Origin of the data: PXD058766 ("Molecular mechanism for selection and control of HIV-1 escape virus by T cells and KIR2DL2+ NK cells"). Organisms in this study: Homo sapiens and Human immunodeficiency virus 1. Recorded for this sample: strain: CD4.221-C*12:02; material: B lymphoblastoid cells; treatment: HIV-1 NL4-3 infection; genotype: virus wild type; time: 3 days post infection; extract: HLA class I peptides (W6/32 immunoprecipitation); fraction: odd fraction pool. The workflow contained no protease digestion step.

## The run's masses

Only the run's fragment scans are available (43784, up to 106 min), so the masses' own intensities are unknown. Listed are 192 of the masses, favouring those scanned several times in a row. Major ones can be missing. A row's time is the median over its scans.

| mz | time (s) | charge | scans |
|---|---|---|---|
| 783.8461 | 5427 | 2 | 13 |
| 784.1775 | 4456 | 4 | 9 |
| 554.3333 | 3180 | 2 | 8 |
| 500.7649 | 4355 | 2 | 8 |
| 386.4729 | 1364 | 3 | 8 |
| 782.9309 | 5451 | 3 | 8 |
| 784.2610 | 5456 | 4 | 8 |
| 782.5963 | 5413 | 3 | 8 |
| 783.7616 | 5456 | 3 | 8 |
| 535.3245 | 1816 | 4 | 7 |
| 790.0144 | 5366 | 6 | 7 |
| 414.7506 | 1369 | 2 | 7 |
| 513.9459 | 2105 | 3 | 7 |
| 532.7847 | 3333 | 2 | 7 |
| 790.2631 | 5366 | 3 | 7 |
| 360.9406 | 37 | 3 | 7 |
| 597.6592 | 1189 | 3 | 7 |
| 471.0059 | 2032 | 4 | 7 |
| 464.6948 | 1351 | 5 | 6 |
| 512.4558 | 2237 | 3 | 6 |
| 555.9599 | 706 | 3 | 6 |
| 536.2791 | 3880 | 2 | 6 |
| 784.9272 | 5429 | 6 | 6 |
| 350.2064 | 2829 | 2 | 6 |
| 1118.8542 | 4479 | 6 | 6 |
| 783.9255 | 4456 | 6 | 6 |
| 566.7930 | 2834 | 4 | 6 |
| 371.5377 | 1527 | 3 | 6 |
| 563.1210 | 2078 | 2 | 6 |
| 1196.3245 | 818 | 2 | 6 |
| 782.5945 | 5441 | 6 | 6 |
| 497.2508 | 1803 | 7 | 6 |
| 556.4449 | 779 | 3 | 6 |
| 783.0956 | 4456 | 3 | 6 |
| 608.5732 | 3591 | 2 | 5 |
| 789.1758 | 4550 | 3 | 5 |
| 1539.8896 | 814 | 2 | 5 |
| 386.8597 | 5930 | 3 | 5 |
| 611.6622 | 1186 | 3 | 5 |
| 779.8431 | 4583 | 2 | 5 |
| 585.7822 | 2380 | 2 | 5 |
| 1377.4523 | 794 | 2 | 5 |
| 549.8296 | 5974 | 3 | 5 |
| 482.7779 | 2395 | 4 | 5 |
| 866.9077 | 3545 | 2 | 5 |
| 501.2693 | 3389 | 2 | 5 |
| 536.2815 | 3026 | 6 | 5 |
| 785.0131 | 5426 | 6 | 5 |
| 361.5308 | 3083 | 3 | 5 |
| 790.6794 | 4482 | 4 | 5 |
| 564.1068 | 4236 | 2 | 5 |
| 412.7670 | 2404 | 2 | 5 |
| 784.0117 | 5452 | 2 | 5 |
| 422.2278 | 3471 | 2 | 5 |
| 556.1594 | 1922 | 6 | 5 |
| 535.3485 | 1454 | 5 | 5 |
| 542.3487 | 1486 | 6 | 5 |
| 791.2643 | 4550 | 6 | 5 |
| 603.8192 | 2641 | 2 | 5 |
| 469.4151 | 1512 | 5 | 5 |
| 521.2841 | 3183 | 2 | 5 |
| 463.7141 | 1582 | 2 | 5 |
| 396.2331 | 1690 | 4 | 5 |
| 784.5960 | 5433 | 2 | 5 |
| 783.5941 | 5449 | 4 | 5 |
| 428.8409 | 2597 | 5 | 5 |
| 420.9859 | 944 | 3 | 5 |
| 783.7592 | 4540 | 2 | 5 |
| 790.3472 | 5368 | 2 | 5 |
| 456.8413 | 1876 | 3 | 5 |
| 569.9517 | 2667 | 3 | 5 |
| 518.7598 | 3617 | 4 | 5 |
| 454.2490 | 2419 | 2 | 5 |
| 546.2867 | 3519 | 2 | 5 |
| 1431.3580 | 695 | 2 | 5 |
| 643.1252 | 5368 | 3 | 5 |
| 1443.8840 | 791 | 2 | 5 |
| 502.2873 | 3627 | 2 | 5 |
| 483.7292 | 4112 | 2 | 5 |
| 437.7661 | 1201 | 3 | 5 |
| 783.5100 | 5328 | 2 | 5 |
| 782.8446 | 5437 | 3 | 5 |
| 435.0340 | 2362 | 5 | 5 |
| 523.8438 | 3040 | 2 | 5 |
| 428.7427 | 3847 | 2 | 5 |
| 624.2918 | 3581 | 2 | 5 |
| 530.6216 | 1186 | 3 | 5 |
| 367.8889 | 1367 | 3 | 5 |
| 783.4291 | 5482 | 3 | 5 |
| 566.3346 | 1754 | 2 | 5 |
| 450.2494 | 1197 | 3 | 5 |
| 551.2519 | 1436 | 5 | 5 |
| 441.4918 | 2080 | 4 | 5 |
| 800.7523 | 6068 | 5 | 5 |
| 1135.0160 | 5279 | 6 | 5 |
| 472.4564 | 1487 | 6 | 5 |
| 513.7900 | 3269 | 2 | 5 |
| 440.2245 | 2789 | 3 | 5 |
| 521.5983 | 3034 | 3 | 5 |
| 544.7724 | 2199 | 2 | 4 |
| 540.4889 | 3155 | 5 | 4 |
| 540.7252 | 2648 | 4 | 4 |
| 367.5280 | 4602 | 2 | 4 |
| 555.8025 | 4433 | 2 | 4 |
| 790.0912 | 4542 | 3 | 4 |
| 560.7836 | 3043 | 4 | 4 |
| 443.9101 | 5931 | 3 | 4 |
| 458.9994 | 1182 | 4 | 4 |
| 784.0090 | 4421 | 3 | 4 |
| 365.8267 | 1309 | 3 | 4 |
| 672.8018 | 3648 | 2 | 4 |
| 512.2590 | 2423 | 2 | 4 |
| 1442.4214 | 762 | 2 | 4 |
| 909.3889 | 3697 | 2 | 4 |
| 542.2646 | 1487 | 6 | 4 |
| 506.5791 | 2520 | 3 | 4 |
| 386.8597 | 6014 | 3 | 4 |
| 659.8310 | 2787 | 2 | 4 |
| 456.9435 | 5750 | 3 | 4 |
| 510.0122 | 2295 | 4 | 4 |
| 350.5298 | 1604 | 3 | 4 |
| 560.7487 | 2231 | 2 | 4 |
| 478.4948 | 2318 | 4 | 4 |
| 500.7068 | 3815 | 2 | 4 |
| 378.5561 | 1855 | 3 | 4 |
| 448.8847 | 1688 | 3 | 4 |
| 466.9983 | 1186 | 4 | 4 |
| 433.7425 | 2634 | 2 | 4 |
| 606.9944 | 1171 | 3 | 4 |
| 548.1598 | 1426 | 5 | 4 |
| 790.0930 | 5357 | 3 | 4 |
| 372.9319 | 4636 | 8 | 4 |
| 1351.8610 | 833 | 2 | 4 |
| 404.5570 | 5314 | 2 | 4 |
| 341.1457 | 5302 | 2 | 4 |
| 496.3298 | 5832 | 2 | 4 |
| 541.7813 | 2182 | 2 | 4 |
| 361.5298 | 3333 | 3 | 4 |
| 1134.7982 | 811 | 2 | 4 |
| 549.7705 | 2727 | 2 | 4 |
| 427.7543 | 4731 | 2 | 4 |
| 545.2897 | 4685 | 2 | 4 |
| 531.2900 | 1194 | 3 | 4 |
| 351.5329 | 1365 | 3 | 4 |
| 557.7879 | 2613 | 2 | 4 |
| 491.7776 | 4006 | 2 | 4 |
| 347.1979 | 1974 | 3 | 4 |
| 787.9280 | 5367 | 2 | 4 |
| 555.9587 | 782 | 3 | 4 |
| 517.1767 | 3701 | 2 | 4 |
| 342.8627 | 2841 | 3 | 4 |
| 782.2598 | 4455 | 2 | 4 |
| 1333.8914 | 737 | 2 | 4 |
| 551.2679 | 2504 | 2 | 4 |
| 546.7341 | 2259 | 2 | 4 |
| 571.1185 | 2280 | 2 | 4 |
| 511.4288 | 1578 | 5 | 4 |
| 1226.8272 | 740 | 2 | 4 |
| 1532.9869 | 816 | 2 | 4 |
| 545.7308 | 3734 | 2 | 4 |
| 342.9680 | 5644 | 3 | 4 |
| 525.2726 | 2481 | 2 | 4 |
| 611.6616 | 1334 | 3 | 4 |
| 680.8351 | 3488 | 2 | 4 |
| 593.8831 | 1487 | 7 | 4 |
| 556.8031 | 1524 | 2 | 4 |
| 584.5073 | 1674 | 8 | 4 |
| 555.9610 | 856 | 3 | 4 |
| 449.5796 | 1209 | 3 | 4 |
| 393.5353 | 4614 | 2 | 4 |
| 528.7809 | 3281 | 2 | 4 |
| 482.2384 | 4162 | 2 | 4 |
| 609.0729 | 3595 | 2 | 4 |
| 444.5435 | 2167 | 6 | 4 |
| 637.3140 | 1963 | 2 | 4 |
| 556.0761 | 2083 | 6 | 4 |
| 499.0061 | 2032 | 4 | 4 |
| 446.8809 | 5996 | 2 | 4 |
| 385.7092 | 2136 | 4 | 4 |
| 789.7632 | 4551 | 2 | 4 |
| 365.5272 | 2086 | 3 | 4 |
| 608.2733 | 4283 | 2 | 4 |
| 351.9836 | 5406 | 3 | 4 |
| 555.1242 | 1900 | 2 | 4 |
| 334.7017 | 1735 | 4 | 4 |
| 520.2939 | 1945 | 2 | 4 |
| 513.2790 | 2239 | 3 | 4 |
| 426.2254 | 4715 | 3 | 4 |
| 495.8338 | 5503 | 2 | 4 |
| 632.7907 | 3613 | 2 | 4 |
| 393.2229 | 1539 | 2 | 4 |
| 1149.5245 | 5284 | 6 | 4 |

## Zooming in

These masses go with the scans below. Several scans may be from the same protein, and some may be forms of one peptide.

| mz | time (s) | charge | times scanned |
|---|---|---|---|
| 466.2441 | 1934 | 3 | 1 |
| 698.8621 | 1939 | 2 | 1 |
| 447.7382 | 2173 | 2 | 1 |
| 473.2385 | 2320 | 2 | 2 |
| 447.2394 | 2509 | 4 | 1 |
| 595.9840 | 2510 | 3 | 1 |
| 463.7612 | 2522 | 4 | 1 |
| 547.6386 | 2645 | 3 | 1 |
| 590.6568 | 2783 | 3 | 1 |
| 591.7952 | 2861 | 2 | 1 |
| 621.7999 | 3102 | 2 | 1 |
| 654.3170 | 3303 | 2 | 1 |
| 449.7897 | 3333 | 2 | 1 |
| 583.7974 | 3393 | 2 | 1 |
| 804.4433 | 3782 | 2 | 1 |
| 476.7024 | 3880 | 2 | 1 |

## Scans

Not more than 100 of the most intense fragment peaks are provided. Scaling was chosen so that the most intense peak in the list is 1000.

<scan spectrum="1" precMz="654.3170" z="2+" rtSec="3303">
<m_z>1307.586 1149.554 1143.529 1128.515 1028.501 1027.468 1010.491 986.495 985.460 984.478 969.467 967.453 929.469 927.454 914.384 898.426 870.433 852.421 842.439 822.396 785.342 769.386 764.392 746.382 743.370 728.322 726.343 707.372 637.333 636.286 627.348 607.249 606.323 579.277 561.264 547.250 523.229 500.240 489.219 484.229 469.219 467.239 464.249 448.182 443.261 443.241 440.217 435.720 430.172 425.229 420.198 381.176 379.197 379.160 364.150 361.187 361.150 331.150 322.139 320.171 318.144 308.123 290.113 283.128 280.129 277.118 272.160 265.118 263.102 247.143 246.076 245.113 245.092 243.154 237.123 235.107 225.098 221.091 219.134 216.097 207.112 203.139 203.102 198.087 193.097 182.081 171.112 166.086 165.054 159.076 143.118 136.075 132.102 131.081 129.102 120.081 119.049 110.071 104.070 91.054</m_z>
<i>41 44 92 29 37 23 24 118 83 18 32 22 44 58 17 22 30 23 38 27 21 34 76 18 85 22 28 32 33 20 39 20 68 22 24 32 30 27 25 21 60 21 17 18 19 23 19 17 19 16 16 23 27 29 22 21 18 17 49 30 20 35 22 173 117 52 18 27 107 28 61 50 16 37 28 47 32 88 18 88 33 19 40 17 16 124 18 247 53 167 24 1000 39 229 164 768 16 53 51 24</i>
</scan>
Fragment assignments: y_1 +F (166.086) | y_2 +N (280.129) | y_3 +T (381.176) | y_6 +KAY (743.370) | y_7 +V (842.439) | y_8 +S (929.469) | y_9 +G (986.495) | y_10 +Y (1149.554) | b_2 +SA (159.076) | b_3 +Y (322.139) | b_4 +G (379.160) | b_8 (764.392) | b_9 +Y (927.454) | b_10 +T (1028.501) | y_2-17 (263.102) | y_3-17 (364.150) | y_6-17 (726.343) | y_9-17 (969.467) | b_4-18 (361.150) | b_5-18 (448.182) | b_6-18 (547.250) | b_8-18 (746.382) | b_10-18 (1010.491) | a_2 (131.081) | internal-YG-28 (193.097) | internal-TN-18 (198.087) | internal-AY-28 (207.112) | internal-TN (216.097) | internal-YG (221.091) | internal-AY (235.107) | internal-YT-28 (237.123) | internal-YT (265.118) | internal-YGS-18 (290.113) | internal-YGS (308.123) | internal-KAYT (464.249) | F immonium (120.081) | Y immonium (136.075)
Best match: SAYGSVKAYTNF (confidence 99%)

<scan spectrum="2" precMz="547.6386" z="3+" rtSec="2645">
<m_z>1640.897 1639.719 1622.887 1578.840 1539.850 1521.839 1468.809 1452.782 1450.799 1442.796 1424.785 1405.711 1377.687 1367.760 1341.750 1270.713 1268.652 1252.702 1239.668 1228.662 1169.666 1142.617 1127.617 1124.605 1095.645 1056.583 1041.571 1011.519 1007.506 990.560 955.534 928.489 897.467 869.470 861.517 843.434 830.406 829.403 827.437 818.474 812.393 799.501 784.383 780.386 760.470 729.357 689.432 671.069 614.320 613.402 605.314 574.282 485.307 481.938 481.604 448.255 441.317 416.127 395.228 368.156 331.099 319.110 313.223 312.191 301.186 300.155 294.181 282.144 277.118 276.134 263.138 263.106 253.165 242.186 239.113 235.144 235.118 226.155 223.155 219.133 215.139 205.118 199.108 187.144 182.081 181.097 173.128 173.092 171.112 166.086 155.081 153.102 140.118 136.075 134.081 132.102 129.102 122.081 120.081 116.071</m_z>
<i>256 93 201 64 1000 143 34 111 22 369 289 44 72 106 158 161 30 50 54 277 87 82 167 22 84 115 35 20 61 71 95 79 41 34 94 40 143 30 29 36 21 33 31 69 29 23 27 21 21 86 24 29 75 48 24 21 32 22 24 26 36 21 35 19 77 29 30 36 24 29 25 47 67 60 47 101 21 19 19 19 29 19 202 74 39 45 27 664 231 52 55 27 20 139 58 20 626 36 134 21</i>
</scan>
Fragment assignments: y_2 +PG (173.092) | y_3 +K (301.186) | y_5 +AL (485.307) | y_6 +K (613.402) | y_7 +F (760.470) | y_8 +T (861.517) | y_9 +E (990.560) | y_10 +H (1127.617) | y_11 +T (1228.662) | y_12 +L (1341.750) | y_13 +T (1442.796) | y_13^3+ (481.604) | y_14 +P (1539.850) | b_2 +TP (199.108) | b_3 +T (300.155) | b_7 (780.386) | b_11^2+ (614.320) | b_13 +LK (1468.809) | y_2-18 (155.081) | y_13-18 (1424.785) | y_14-18 (1521.839) | b_2-18 (181.097) | b_3-18 (282.144) | b_4-18 (395.228) | b_11-18^2+ (605.314) | b_13-18 (1450.799) | a_2 (171.112) | precursor (1640.897) | internal-TL-28 (187.144) | internal-TL (215.139) | internal-KP (226.155) | internal-TH (239.113) | internal-LK (242.186) | internal-PTL-18 (294.181) | internal-PTL (312.191) | internal-KAL (313.223) | internal-THE (368.156) | internal-KALK (441.317) | internal-TFKA (448.255) | F immonium (120.081)
Best match: TPTLTHETFKALKPG (confidence 99%)

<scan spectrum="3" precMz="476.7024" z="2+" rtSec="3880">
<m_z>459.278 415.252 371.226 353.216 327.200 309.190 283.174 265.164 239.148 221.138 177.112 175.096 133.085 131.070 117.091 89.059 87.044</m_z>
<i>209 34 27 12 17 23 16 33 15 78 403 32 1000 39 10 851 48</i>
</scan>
Fragment assignments: no ion series assigned
Best match: no reliable match

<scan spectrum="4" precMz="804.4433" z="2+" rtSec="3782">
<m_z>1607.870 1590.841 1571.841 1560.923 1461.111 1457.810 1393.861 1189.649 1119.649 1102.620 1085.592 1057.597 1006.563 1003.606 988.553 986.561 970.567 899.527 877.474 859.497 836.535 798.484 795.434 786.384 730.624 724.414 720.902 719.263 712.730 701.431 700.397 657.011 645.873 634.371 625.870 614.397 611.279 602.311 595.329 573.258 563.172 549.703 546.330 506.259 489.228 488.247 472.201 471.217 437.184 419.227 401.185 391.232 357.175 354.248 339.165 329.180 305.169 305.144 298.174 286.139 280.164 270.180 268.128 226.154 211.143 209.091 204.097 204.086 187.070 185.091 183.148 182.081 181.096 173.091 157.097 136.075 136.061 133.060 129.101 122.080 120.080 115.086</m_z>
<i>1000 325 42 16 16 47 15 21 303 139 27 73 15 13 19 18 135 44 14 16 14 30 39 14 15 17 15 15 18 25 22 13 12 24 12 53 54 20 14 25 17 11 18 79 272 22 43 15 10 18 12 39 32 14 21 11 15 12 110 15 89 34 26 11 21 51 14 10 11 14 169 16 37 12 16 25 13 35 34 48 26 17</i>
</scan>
Fragment assignments: y_1 +N (133.060) | y_2 +A (204.097) | y_3 +T (305.144) | y_5 +PS (489.228) | y_6 +L (602.311) | y_8 +KF (877.474) | y_10 +PK (1102.620) | y_11 +S (1189.649) | y_11^2+ (595.329) | y_13^2+ +PI (700.397) | b_2 +[Gln->pyro-Glu]-QP (209.091) | b_4 +PI (419.227) | b_5 +S (506.259) | b_8 +PKK (859.497) | b_9 +F (1006.563) | b_10 +L (1119.649) | y_2-17 (187.070) | y_5-18 (471.217) | y_5-17 (472.201) | y_10-17 (1085.592) | b_5-18 (488.247) | b_9-18 (988.553) | b_14-18 (1457.810) | a_2 (181.096) | a_4 (391.232) | precursor-18^2+ (795.434) | precursor (1607.870) | internal-PST-18 (268.128) | internal-PIS-18 (280.164) | internal-PST (286.139) | internal-PIS (298.174) | internal-PKK (354.248) | internal-PSTA (357.175) | internal-PKKFL (614.397) | F immonium (120.080)
Best match: [Gln->pyro-Glu]-QPPISPKKFLPSTAN (confidence 99%)

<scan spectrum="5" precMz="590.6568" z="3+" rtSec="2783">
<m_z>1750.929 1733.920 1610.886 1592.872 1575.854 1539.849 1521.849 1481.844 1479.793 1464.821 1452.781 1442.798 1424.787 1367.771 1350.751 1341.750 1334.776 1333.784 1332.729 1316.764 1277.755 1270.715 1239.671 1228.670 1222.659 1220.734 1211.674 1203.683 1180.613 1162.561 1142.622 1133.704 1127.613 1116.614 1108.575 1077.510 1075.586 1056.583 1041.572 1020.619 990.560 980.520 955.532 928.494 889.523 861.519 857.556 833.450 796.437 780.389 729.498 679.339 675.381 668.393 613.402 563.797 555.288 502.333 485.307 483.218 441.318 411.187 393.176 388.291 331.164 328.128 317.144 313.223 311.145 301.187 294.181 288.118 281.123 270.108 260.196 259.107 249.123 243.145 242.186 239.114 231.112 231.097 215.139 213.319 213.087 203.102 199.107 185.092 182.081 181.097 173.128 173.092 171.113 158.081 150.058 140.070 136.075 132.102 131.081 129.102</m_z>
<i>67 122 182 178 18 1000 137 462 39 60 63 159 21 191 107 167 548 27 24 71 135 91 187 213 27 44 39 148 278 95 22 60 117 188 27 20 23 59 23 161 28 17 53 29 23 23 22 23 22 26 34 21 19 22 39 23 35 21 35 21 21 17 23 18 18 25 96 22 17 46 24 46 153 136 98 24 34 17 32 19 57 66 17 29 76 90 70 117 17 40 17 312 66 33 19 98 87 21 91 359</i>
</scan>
Relative to scan 2, the neutral mass is about 129.05 Da heavier. Recurring here: scan 2's y_6, y_8, y_9, y_10, y_11, y_12, y_13 and y_14.
Fragment assignments: y_2 +PG (173.092) | y_3 +K (301.187) | y_5 +AL (485.307) | y_6 +K (613.402) | y_8 +TF (861.519) | y_9 +E (990.560) | y_10 +H (1127.613) | y_11 +T (1228.670) | y_12 +L (1341.750) | y_13 +T (1442.798) | y_14 +P (1539.849) | b_2 +ET (231.097) | b_7 (780.389) | y_13-18 (1424.787) | y_14-18 (1521.849) | b_2-18 (213.087) | b_4-18 (411.187) | a_2 (203.102) | internal-KAL (313.223) | internal-KALK (441.318) | internal-PTLTHE (679.339)
Best match: ETPTLTHETFKALKPG (confidence 90%)

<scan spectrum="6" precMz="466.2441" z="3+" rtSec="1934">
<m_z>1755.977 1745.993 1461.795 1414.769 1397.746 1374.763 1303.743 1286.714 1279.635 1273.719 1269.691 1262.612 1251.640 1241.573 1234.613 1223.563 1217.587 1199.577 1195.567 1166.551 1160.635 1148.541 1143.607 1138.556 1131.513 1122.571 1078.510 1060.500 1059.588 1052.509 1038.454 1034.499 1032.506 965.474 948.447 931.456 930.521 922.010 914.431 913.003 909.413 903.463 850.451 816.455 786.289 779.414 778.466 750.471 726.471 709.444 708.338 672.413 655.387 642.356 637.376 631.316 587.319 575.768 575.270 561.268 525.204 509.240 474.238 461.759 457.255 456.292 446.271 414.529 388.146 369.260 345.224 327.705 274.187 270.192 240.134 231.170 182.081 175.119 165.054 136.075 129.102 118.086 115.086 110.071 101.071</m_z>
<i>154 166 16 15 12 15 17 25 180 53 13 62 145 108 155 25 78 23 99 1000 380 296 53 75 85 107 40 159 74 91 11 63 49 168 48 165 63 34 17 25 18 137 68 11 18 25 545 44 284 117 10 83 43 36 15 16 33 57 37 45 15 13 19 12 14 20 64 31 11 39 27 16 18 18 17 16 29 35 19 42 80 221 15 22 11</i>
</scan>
Fragment assignments: y_1 +V (118.086) | y_2 +I (231.170) | b_5 (642.356) | b_6 +H (779.414) | b_7 +A (850.451) | b_8 +D (965.474) | b_9 +S (1052.509) | b_10 +N (1166.551) | b_11 +I (1279.635) | b_2-18 (240.134) | b_8-17 (948.447) | b_8-18^2+ (474.238) | b_9-18 (1034.499) | b_10-18 (1148.541) | b_10-17^2+ (575.270) | b_11-17 (1262.612) | b_11-18^2+ (631.316) | a_10 (1138.556) | a_11 (1251.640) | internal-ADSN (388.146) | H immonium (110.071)
Best match: KELRDHADSNIV (confidence 99%)

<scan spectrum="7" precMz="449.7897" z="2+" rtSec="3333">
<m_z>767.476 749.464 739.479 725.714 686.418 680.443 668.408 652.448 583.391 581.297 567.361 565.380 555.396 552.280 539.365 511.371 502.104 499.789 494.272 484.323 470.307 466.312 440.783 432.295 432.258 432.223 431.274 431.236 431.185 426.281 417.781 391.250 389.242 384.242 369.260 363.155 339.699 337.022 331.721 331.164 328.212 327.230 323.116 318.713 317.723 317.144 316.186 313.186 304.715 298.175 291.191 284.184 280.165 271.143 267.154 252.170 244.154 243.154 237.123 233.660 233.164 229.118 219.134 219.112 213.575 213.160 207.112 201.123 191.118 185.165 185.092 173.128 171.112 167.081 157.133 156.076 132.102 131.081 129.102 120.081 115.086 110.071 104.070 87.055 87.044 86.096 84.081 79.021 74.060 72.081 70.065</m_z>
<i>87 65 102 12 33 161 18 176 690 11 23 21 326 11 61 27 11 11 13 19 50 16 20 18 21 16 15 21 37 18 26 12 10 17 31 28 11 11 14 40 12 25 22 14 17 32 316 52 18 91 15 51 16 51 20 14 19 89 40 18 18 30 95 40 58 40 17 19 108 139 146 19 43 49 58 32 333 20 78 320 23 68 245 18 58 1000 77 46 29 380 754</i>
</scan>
Fragment assignments: y_1 +L (132.102) | y_2 +S (219.134) | y_3 +P (316.186) | y_6 +RTL (686.418) | b_2 +VI (213.160) | b_3 +R (369.260) | b_4 +T (470.307) | b_5 +L (583.391) | b_6 +P (680.443) | b_7 +S (767.476) | b_7^2+ (384.242) | y_2-18 (201.123) | y_3-18 (298.175) | y_6-18 (668.408) | y_7-18^2+ (391.250) | b_5-18 (565.380) | b_6-18^2+ (331.721) | b_7-18 (749.464) | a_2 (185.165) | a_5 (555.396) | a_6 (652.448) | a_7 (739.479) | precursor-18^2+ (440.783) | internal-PS-18 (167.081) | internal-PS (185.092) | internal-IRTL (484.323) | P immonium (70.065) | V immonium (72.081) | T immonium (74.060) | L/I immonium (86.096)
Best match: VIRTLPSL (confidence 99%)

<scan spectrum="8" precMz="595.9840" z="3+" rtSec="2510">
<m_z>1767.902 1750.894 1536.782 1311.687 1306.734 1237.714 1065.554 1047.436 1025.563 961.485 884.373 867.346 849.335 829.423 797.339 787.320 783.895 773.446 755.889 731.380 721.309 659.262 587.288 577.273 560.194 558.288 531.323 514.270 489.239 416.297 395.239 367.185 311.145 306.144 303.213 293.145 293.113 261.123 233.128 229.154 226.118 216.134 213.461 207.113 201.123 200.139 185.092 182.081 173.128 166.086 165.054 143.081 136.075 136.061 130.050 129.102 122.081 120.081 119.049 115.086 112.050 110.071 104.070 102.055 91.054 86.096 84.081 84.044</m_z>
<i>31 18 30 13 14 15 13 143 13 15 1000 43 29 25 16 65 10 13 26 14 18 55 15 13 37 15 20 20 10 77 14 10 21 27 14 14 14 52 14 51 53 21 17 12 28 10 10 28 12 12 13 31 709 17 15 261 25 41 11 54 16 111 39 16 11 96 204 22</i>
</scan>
Fragment assignments: y_3 +KRI (416.297) | y_4 +D (531.323) | y_6 +EI (773.446) | y_8 +YE (1065.554) | y_12^2+ (755.889) | y_13^2+ +F (829.423) | y_3-17^2+ (200.139) | E-18 immonium (84.044) | K-17 immonium (84.081) | L/I immonium (86.096) | E immonium (102.055) | F immonium (120.081) | Y immonium (136.075)
Best match: KFTSKEYEEIDKRI (confidence 90%)

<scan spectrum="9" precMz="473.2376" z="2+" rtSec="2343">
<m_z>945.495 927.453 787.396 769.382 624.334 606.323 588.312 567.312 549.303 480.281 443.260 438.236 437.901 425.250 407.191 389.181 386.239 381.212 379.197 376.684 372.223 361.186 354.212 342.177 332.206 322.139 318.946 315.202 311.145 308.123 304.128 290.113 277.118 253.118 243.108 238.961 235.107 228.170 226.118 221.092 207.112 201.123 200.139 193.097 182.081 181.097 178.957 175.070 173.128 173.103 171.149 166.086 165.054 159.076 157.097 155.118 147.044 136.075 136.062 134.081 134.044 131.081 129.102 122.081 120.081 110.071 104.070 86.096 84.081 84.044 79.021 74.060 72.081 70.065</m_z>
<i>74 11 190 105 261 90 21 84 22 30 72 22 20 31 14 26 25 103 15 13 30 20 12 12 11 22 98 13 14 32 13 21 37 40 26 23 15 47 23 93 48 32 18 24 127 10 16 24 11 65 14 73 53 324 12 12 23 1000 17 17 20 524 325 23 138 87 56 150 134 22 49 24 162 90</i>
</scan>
Relative to scan 1, the neutral mass is about 362.16 Da lighter. Shared peaks include scan 1's b_2 and b_3. Moved by the same mass: scan 1's y_6 to 381.212 (y_3 here), y_7 to 480.281 (y_4 here), y_8 to 567.312 (y_5 here), y_9 to 624.334 (y_6 here), y_10 to 787.396 (y_7 here).
Fragment assignments: y_1 +Y (182.081) | y_2 +A (253.118) | y_3 +K (381.212) | y_4 +V (480.281) | y_5 +S (567.312) | y_6 +G (624.334) | y_7 +Y (787.396) | b_2 +SA (159.076) | b_3 +Y (322.139) | y_2-18 (235.107) | y_5-18 (549.303) | y_6-18 (606.323) | y_7-18 (769.382) | b_3-18 (304.128) | a_2 (131.081) | internal-YG-28 (193.097) | internal-KA (200.139) | internal-YG (221.092) | internal-VK (228.170) | internal-YGS-18 (290.113) | internal-YGS (308.123) | internal-SVK (315.202) | internal-GSVK (372.223) | internal-SVKA (386.239) | internal-YGSV (407.191) | V immonium (72.081) | K-17 immonium (84.081) | Y immonium (136.075)
Best match: SAYGSVKAY (confidence 99%)

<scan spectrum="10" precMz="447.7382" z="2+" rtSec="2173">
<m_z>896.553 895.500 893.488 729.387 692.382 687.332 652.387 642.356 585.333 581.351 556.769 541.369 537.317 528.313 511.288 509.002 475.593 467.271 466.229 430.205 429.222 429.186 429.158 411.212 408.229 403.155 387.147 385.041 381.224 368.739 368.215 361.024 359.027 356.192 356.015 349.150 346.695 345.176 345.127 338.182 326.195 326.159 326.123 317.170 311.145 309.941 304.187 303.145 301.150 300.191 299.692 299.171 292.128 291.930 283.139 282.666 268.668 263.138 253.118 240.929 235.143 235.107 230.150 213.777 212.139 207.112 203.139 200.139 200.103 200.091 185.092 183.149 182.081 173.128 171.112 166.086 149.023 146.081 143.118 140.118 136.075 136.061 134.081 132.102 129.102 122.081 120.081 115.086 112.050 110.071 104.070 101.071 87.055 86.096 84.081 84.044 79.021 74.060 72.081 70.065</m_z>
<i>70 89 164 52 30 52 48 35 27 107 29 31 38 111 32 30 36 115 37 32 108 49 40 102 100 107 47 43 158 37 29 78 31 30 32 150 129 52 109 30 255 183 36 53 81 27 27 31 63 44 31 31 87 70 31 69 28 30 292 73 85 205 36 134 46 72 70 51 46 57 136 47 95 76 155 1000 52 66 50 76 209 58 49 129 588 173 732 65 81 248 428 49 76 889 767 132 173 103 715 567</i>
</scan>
Fragment assignments: y_1 +F (166.086) | y_2 +S (253.118) | y_5 +VGG (466.229) | b_2 +KT (230.150) | b_5 +AQV (528.313) | b_6 +G (585.333) | b_7 +G (642.356) | b_8 +S (729.387) | y_2-18 (235.107) | y_3-18 (292.128) | y_4-18 (349.150) | b_2-18 (212.139) | b_5-17 (511.288) | b_8-18^2+ (356.192) | internal-TAQ-18 (283.139) | internal-AQV (299.171) | internal-TAQ (301.150) | V immonium (72.081) | T immonium (74.060) | Q-17 immonium (84.044) | K-17 immonium (84.081) | Q immonium (101.071) | F immonium (120.081)
Best match: KTAQVGGSF (confidence 99%)

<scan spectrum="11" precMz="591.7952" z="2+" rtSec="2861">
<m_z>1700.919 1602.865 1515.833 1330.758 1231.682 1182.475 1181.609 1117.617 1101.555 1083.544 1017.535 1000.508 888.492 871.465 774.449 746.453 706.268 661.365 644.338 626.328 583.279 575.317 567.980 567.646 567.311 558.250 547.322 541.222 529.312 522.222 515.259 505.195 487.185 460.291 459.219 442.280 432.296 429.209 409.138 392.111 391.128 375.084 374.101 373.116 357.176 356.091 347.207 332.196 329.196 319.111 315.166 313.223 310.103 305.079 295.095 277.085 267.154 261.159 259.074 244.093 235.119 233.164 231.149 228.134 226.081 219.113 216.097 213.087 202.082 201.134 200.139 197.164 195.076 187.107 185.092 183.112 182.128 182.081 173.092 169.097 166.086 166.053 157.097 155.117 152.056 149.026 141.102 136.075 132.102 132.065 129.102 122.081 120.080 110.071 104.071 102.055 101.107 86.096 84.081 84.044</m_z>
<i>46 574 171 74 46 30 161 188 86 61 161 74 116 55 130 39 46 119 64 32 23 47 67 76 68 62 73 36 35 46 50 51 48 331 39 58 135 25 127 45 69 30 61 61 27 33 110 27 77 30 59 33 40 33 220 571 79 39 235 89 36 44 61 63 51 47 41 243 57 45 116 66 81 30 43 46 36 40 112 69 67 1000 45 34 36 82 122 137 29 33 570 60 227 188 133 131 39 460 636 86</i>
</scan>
Fragment assignments: y_1 +M[Oxidation] (166.053) | y_2 +E (295.095) | y_3 +N (409.138) | y_4 +L (522.222) | b_2 +KA (200.139) | b_3 +F (347.207) | b_4 +I (460.291) | b_5 +S (547.322) | b_6 +N (661.365) | b_7 +L (774.449) | b_8 +N (888.492) | b_9 +E (1017.535) | y_2-18 (277.085) | y_3-18 (391.128) | y_3-17 (392.111) | y_4-17 (505.195) | y_6-17 (706.268) | b_2-18 (182.128) | b_2-17 (183.112) | b_3-18 (329.196) | b_4-18 (442.280) | b_5-18 (529.312) | b_6-17 (644.338) | b_8-17 (871.465) | b_9-17 (1000.508) | a_1 (101.107) | a_4 (432.296) | a_7 (746.453) | precursor-17^2+ (583.279) | internal-SN (202.082) | internal-NE-28 (216.097) | internal-AF (219.113) | internal-NE-18 (226.081) | internal-NL (228.134) | internal-FI-28 (233.164) | internal-NE (244.093) | internal-FI (261.159) | internal-ISN (315.166) | internal-AFI (332.196) | internal-LNE (357.176) | internal-SNLN (429.209) | E-18 immonium (84.044) | K-17 immonium (84.081) | L/I immonium (86.096) | E immonium (102.055) | F immonium (120.080)
Best match: KAFISNLNEM[Oxidation] (confidence 99%)

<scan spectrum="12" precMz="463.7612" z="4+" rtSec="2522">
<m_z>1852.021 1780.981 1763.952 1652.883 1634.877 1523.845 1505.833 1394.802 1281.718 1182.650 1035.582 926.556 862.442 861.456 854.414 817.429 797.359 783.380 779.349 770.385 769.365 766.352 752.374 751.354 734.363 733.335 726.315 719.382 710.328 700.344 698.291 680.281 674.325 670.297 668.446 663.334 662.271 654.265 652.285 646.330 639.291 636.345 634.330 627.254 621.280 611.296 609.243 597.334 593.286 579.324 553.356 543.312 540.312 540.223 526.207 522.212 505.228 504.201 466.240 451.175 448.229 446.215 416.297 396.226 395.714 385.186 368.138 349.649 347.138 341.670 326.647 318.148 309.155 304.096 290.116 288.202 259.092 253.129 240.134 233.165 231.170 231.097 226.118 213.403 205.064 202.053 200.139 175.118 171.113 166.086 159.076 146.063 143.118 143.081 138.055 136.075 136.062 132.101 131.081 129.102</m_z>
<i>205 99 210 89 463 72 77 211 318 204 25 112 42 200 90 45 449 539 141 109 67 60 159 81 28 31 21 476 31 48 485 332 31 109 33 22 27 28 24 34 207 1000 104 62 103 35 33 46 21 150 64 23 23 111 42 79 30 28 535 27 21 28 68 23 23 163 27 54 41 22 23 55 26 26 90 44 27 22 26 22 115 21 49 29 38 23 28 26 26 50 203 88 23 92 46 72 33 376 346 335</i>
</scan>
Fragment assignments: y_1 +R (175.118) | y_2 +L (288.202) | y_3 +K (416.297) | y_4 +H (553.356) | y_7 +RYY (1035.582) | y_8 +F (1182.650) | y_9 +V (1281.718) | y_10 +I (1394.802) | y_11 +E (1523.845) | y_12 +E (1652.883) | y_13 +K (1780.981) | b_2 +AK (200.139) | y_11-18 (1505.833) | y_12-18 (1634.877) | y_13-17 (1763.952) | precursor (1852.021) | Y immonium (136.075)
Best match: AKEEIVFRYYHKLR (confidence 99%)
Looks chimeric with: AAM[Oxidation]GLGRSF [z=2] - b_2 (143.081) | y_1 (166.086) | b_3 (290.116) | b_4 (347.138) | y_4 (466.240) | y_5 (579.324) | y_6 (636.345) | y_7 (783.380) | y_8 (854.414)

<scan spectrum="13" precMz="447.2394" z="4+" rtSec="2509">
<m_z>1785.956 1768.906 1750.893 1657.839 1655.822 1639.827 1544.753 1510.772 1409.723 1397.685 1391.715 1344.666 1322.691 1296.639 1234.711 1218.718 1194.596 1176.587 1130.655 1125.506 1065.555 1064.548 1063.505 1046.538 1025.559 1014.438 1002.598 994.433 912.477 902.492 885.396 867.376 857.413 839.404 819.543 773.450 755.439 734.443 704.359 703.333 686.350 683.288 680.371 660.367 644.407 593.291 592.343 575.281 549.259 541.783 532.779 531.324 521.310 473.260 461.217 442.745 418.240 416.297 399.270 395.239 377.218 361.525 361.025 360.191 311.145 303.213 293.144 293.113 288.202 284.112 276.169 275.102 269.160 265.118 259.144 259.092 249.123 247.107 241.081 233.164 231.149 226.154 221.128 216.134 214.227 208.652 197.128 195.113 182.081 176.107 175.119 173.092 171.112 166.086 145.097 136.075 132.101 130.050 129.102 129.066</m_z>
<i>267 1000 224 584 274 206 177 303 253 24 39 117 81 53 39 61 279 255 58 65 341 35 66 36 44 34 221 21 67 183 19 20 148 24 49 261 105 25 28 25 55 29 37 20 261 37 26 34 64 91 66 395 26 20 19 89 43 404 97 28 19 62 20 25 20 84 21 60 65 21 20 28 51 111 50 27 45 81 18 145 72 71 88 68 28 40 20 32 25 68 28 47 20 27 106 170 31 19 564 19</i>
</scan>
The same neutral mass as scan 8, at another charge and at about the same time. Shared peaks include scan 8's y_3, y_4, y_6 and y_8.
Fragment assignments: y_1 +I (132.101) | y_2 +R (288.202) | y_3 +K (416.297) | y_3^2+ (208.652) | y_4 +D (531.324) | y_5 +I (644.407) | y_6 +E (773.450) | y_7 +E (902.492) | y_8 +Y (1065.555) | y_9 +E (1194.596) | y_10 +K (1322.691) | y_11 +S (1409.723) | y_12 +T (1510.772) | y_13 +F (1657.839) | b_2 +KF (276.169) | b_3 +T (377.218) | b_5 +SK (592.343) | y_3-17 (399.270) | y_6-18 (755.439) | y_9-18 (1176.587) | y_11-18 (1391.715) | y_13-18 (1639.827) | b_2-17 (259.144) | b_3-17 (360.191) | b_6-17 (704.359) | b_9-17 (1125.506) | internal-SK (216.134) | internal-FT-28 (221.128) | internal-EE-18 (241.081) | internal-FT (249.123) | internal-EE (259.092) | internal-EY-28 (265.118) | internal-EY-18 (275.102) | internal-EY (293.113) | Y immonium (136.075)
Best match: KFTSKEYEEIDKRI (confidence 99%)

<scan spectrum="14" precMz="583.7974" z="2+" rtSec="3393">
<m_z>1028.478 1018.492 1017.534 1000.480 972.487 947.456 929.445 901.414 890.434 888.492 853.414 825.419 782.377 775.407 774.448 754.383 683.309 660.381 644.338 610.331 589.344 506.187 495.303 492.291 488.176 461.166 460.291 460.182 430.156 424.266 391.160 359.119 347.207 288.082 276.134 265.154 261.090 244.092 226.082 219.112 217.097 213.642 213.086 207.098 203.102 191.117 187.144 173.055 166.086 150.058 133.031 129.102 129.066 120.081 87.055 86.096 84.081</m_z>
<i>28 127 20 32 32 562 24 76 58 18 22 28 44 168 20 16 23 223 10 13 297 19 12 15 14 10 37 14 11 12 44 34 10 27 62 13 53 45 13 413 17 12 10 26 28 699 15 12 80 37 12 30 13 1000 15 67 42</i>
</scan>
Fragment assignments: no ion series assigned
Best match: unknown
Seems to contain ions of: FAGDDAPRAVF [z=2] - y_1 (166.086) | b_2 (219.112) | y_2 (265.154) | b_3 (276.134) | b_4 (391.160) | y_4 (492.291) | b_5 (506.187) | y_5 (589.344) | y_6 (660.381) | y_7 (775.407) | y_8 (890.434) | b_9 (901.414) | y_9 (947.456) | b_10 (1000.480) | y_10 (1018.492)

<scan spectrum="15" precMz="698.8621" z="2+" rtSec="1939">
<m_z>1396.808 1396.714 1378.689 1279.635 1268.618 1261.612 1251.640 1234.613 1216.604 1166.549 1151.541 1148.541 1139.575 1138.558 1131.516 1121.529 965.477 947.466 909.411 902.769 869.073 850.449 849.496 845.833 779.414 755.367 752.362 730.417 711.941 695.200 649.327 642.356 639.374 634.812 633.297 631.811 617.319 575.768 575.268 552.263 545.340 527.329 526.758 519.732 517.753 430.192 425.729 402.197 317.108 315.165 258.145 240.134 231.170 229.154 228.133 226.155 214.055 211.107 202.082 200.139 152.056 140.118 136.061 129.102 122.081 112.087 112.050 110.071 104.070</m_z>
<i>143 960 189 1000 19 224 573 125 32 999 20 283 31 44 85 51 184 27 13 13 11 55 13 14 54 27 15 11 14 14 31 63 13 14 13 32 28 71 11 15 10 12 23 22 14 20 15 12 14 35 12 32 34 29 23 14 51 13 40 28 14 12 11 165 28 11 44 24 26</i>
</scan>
Same neutral mass as scan 6, at another charge and at about the same time. Shared peaks include that scan's b_5, b_6, b_7, b_8, b_10, b_11 and y_2.
Fragment assignments: y_2 +IV (231.170) | y_7 (755.367) | y_10 +LRD (1139.575) | y_11 +E (1268.618) | y_11^2+ (634.812) | b_2 +KE (258.145) | b_4 +LR (527.329) | b_5 +D (642.356) | b_6 +H (779.414) | b_7 +A (850.449) | b_7^2+ (425.729) | b_8 +D (965.477) | b_9^2+ +S (526.758) | b_10 +N (1166.549) | b_11 +I (1279.635) | b_2-18 (240.134) | b_8-18 (947.466) | b_9-18^2+ (517.753) | b_10-18 (1148.541) | b_10-17^2+ (575.268) | b_11-17^2+ (631.811) | a_10 (1138.558) | a_11 (1251.640) | precursor (1396.714) | internal-NI-28 (200.139) | internal-SN (202.082) | internal-NI (228.133) | internal-SNI (315.165) | internal-DSN (317.108) | internal-DSNI (430.192) | H immonium (110.071) | R-17 immonium (112.087)
Best match: KELRDHADSNIV (confidence 99%)

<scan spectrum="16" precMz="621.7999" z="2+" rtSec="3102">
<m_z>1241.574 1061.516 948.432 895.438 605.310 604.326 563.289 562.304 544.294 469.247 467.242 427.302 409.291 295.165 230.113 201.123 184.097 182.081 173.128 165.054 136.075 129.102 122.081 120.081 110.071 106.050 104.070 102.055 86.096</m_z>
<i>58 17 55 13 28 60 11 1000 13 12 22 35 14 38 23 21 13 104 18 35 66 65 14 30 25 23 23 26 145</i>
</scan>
Fragment assignments: y_1 +Y (182.081) | y_2 +L (295.165) | y_7 (895.438) | b_2 +LS (201.123) | b_8 (948.432) | b_9 +L (1061.516) | a_2 (173.128) | L/I immonium (86.096) | E immonium (102.055) | Y immonium (136.075)
Best match: LSM[Oxidation]DEKVELY (confidence 90%)

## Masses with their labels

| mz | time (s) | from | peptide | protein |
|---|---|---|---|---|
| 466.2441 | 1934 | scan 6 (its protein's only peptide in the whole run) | KELRDHADSNIV | RAB11B (or a close relative) (rests on one peptide) |
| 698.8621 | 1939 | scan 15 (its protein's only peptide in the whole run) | KELRDHADSNIV | RAB11B (or a close relative) (rests on one peptide) |
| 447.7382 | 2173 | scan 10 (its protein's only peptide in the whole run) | KTAQVGGSF | ITPR2 (rests on one peptide) |
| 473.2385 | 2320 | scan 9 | SAYGSVKAY | ANXA2 (or a close relative) |
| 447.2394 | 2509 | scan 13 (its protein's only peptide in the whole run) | KFTSKEYEEIDKRI | ATP11B (rests on one peptide) |
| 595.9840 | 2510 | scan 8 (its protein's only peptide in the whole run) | KFTSKEYEEIDKRI | ATP11B (rests on one peptide) |
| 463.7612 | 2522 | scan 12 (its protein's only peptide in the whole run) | AKEEIVFRYYHKLR | JAML (rests on one peptide) |
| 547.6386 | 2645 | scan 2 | TPTLTHETFKALKPG | ENTPD6 |
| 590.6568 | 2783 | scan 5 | ETPTLTHETFKALKPG | ENTPD6 |
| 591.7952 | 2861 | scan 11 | KAFISNLNEM[Oxidation] | FNBP1 |
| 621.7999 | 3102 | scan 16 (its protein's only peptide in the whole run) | LSM[Oxidation]DEKVELY | COX4I1 (rests on one peptide) |
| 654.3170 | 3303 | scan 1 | SAYGSVKAYTNF | ANXA2 (or a close relative) |
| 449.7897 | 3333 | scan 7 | VIRTLPSL | INPP5D |
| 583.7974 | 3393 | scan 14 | unlabelled | - |
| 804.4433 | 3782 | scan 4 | [Gln->pyro-Glu]-QPPISPKKFLPSTAN | INPP5D |
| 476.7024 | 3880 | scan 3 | unlabelled | - |

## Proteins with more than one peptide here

- Scans 1 and 9: 2 peptides of Annexin A2 (ANXA2, P07355). These scans cover residues 22-33 of its 339 residues. Each could also come from a close relative.
- Scans 2 and 5: 2 peptides of Ectonucleoside triphosphate diphosphohydrolase 6 (ENTPD6, O75354). These scans cover residues 126-141 of its 484 residues.
- Scans 4 and 7: 2 peptides of Phosphatidylinositol 3,4,5-trisphosphate 5-phosphatase 1 (INPP5D, Q92835). These scans cover residues 224-231 and 967-981 of its 1189 residues.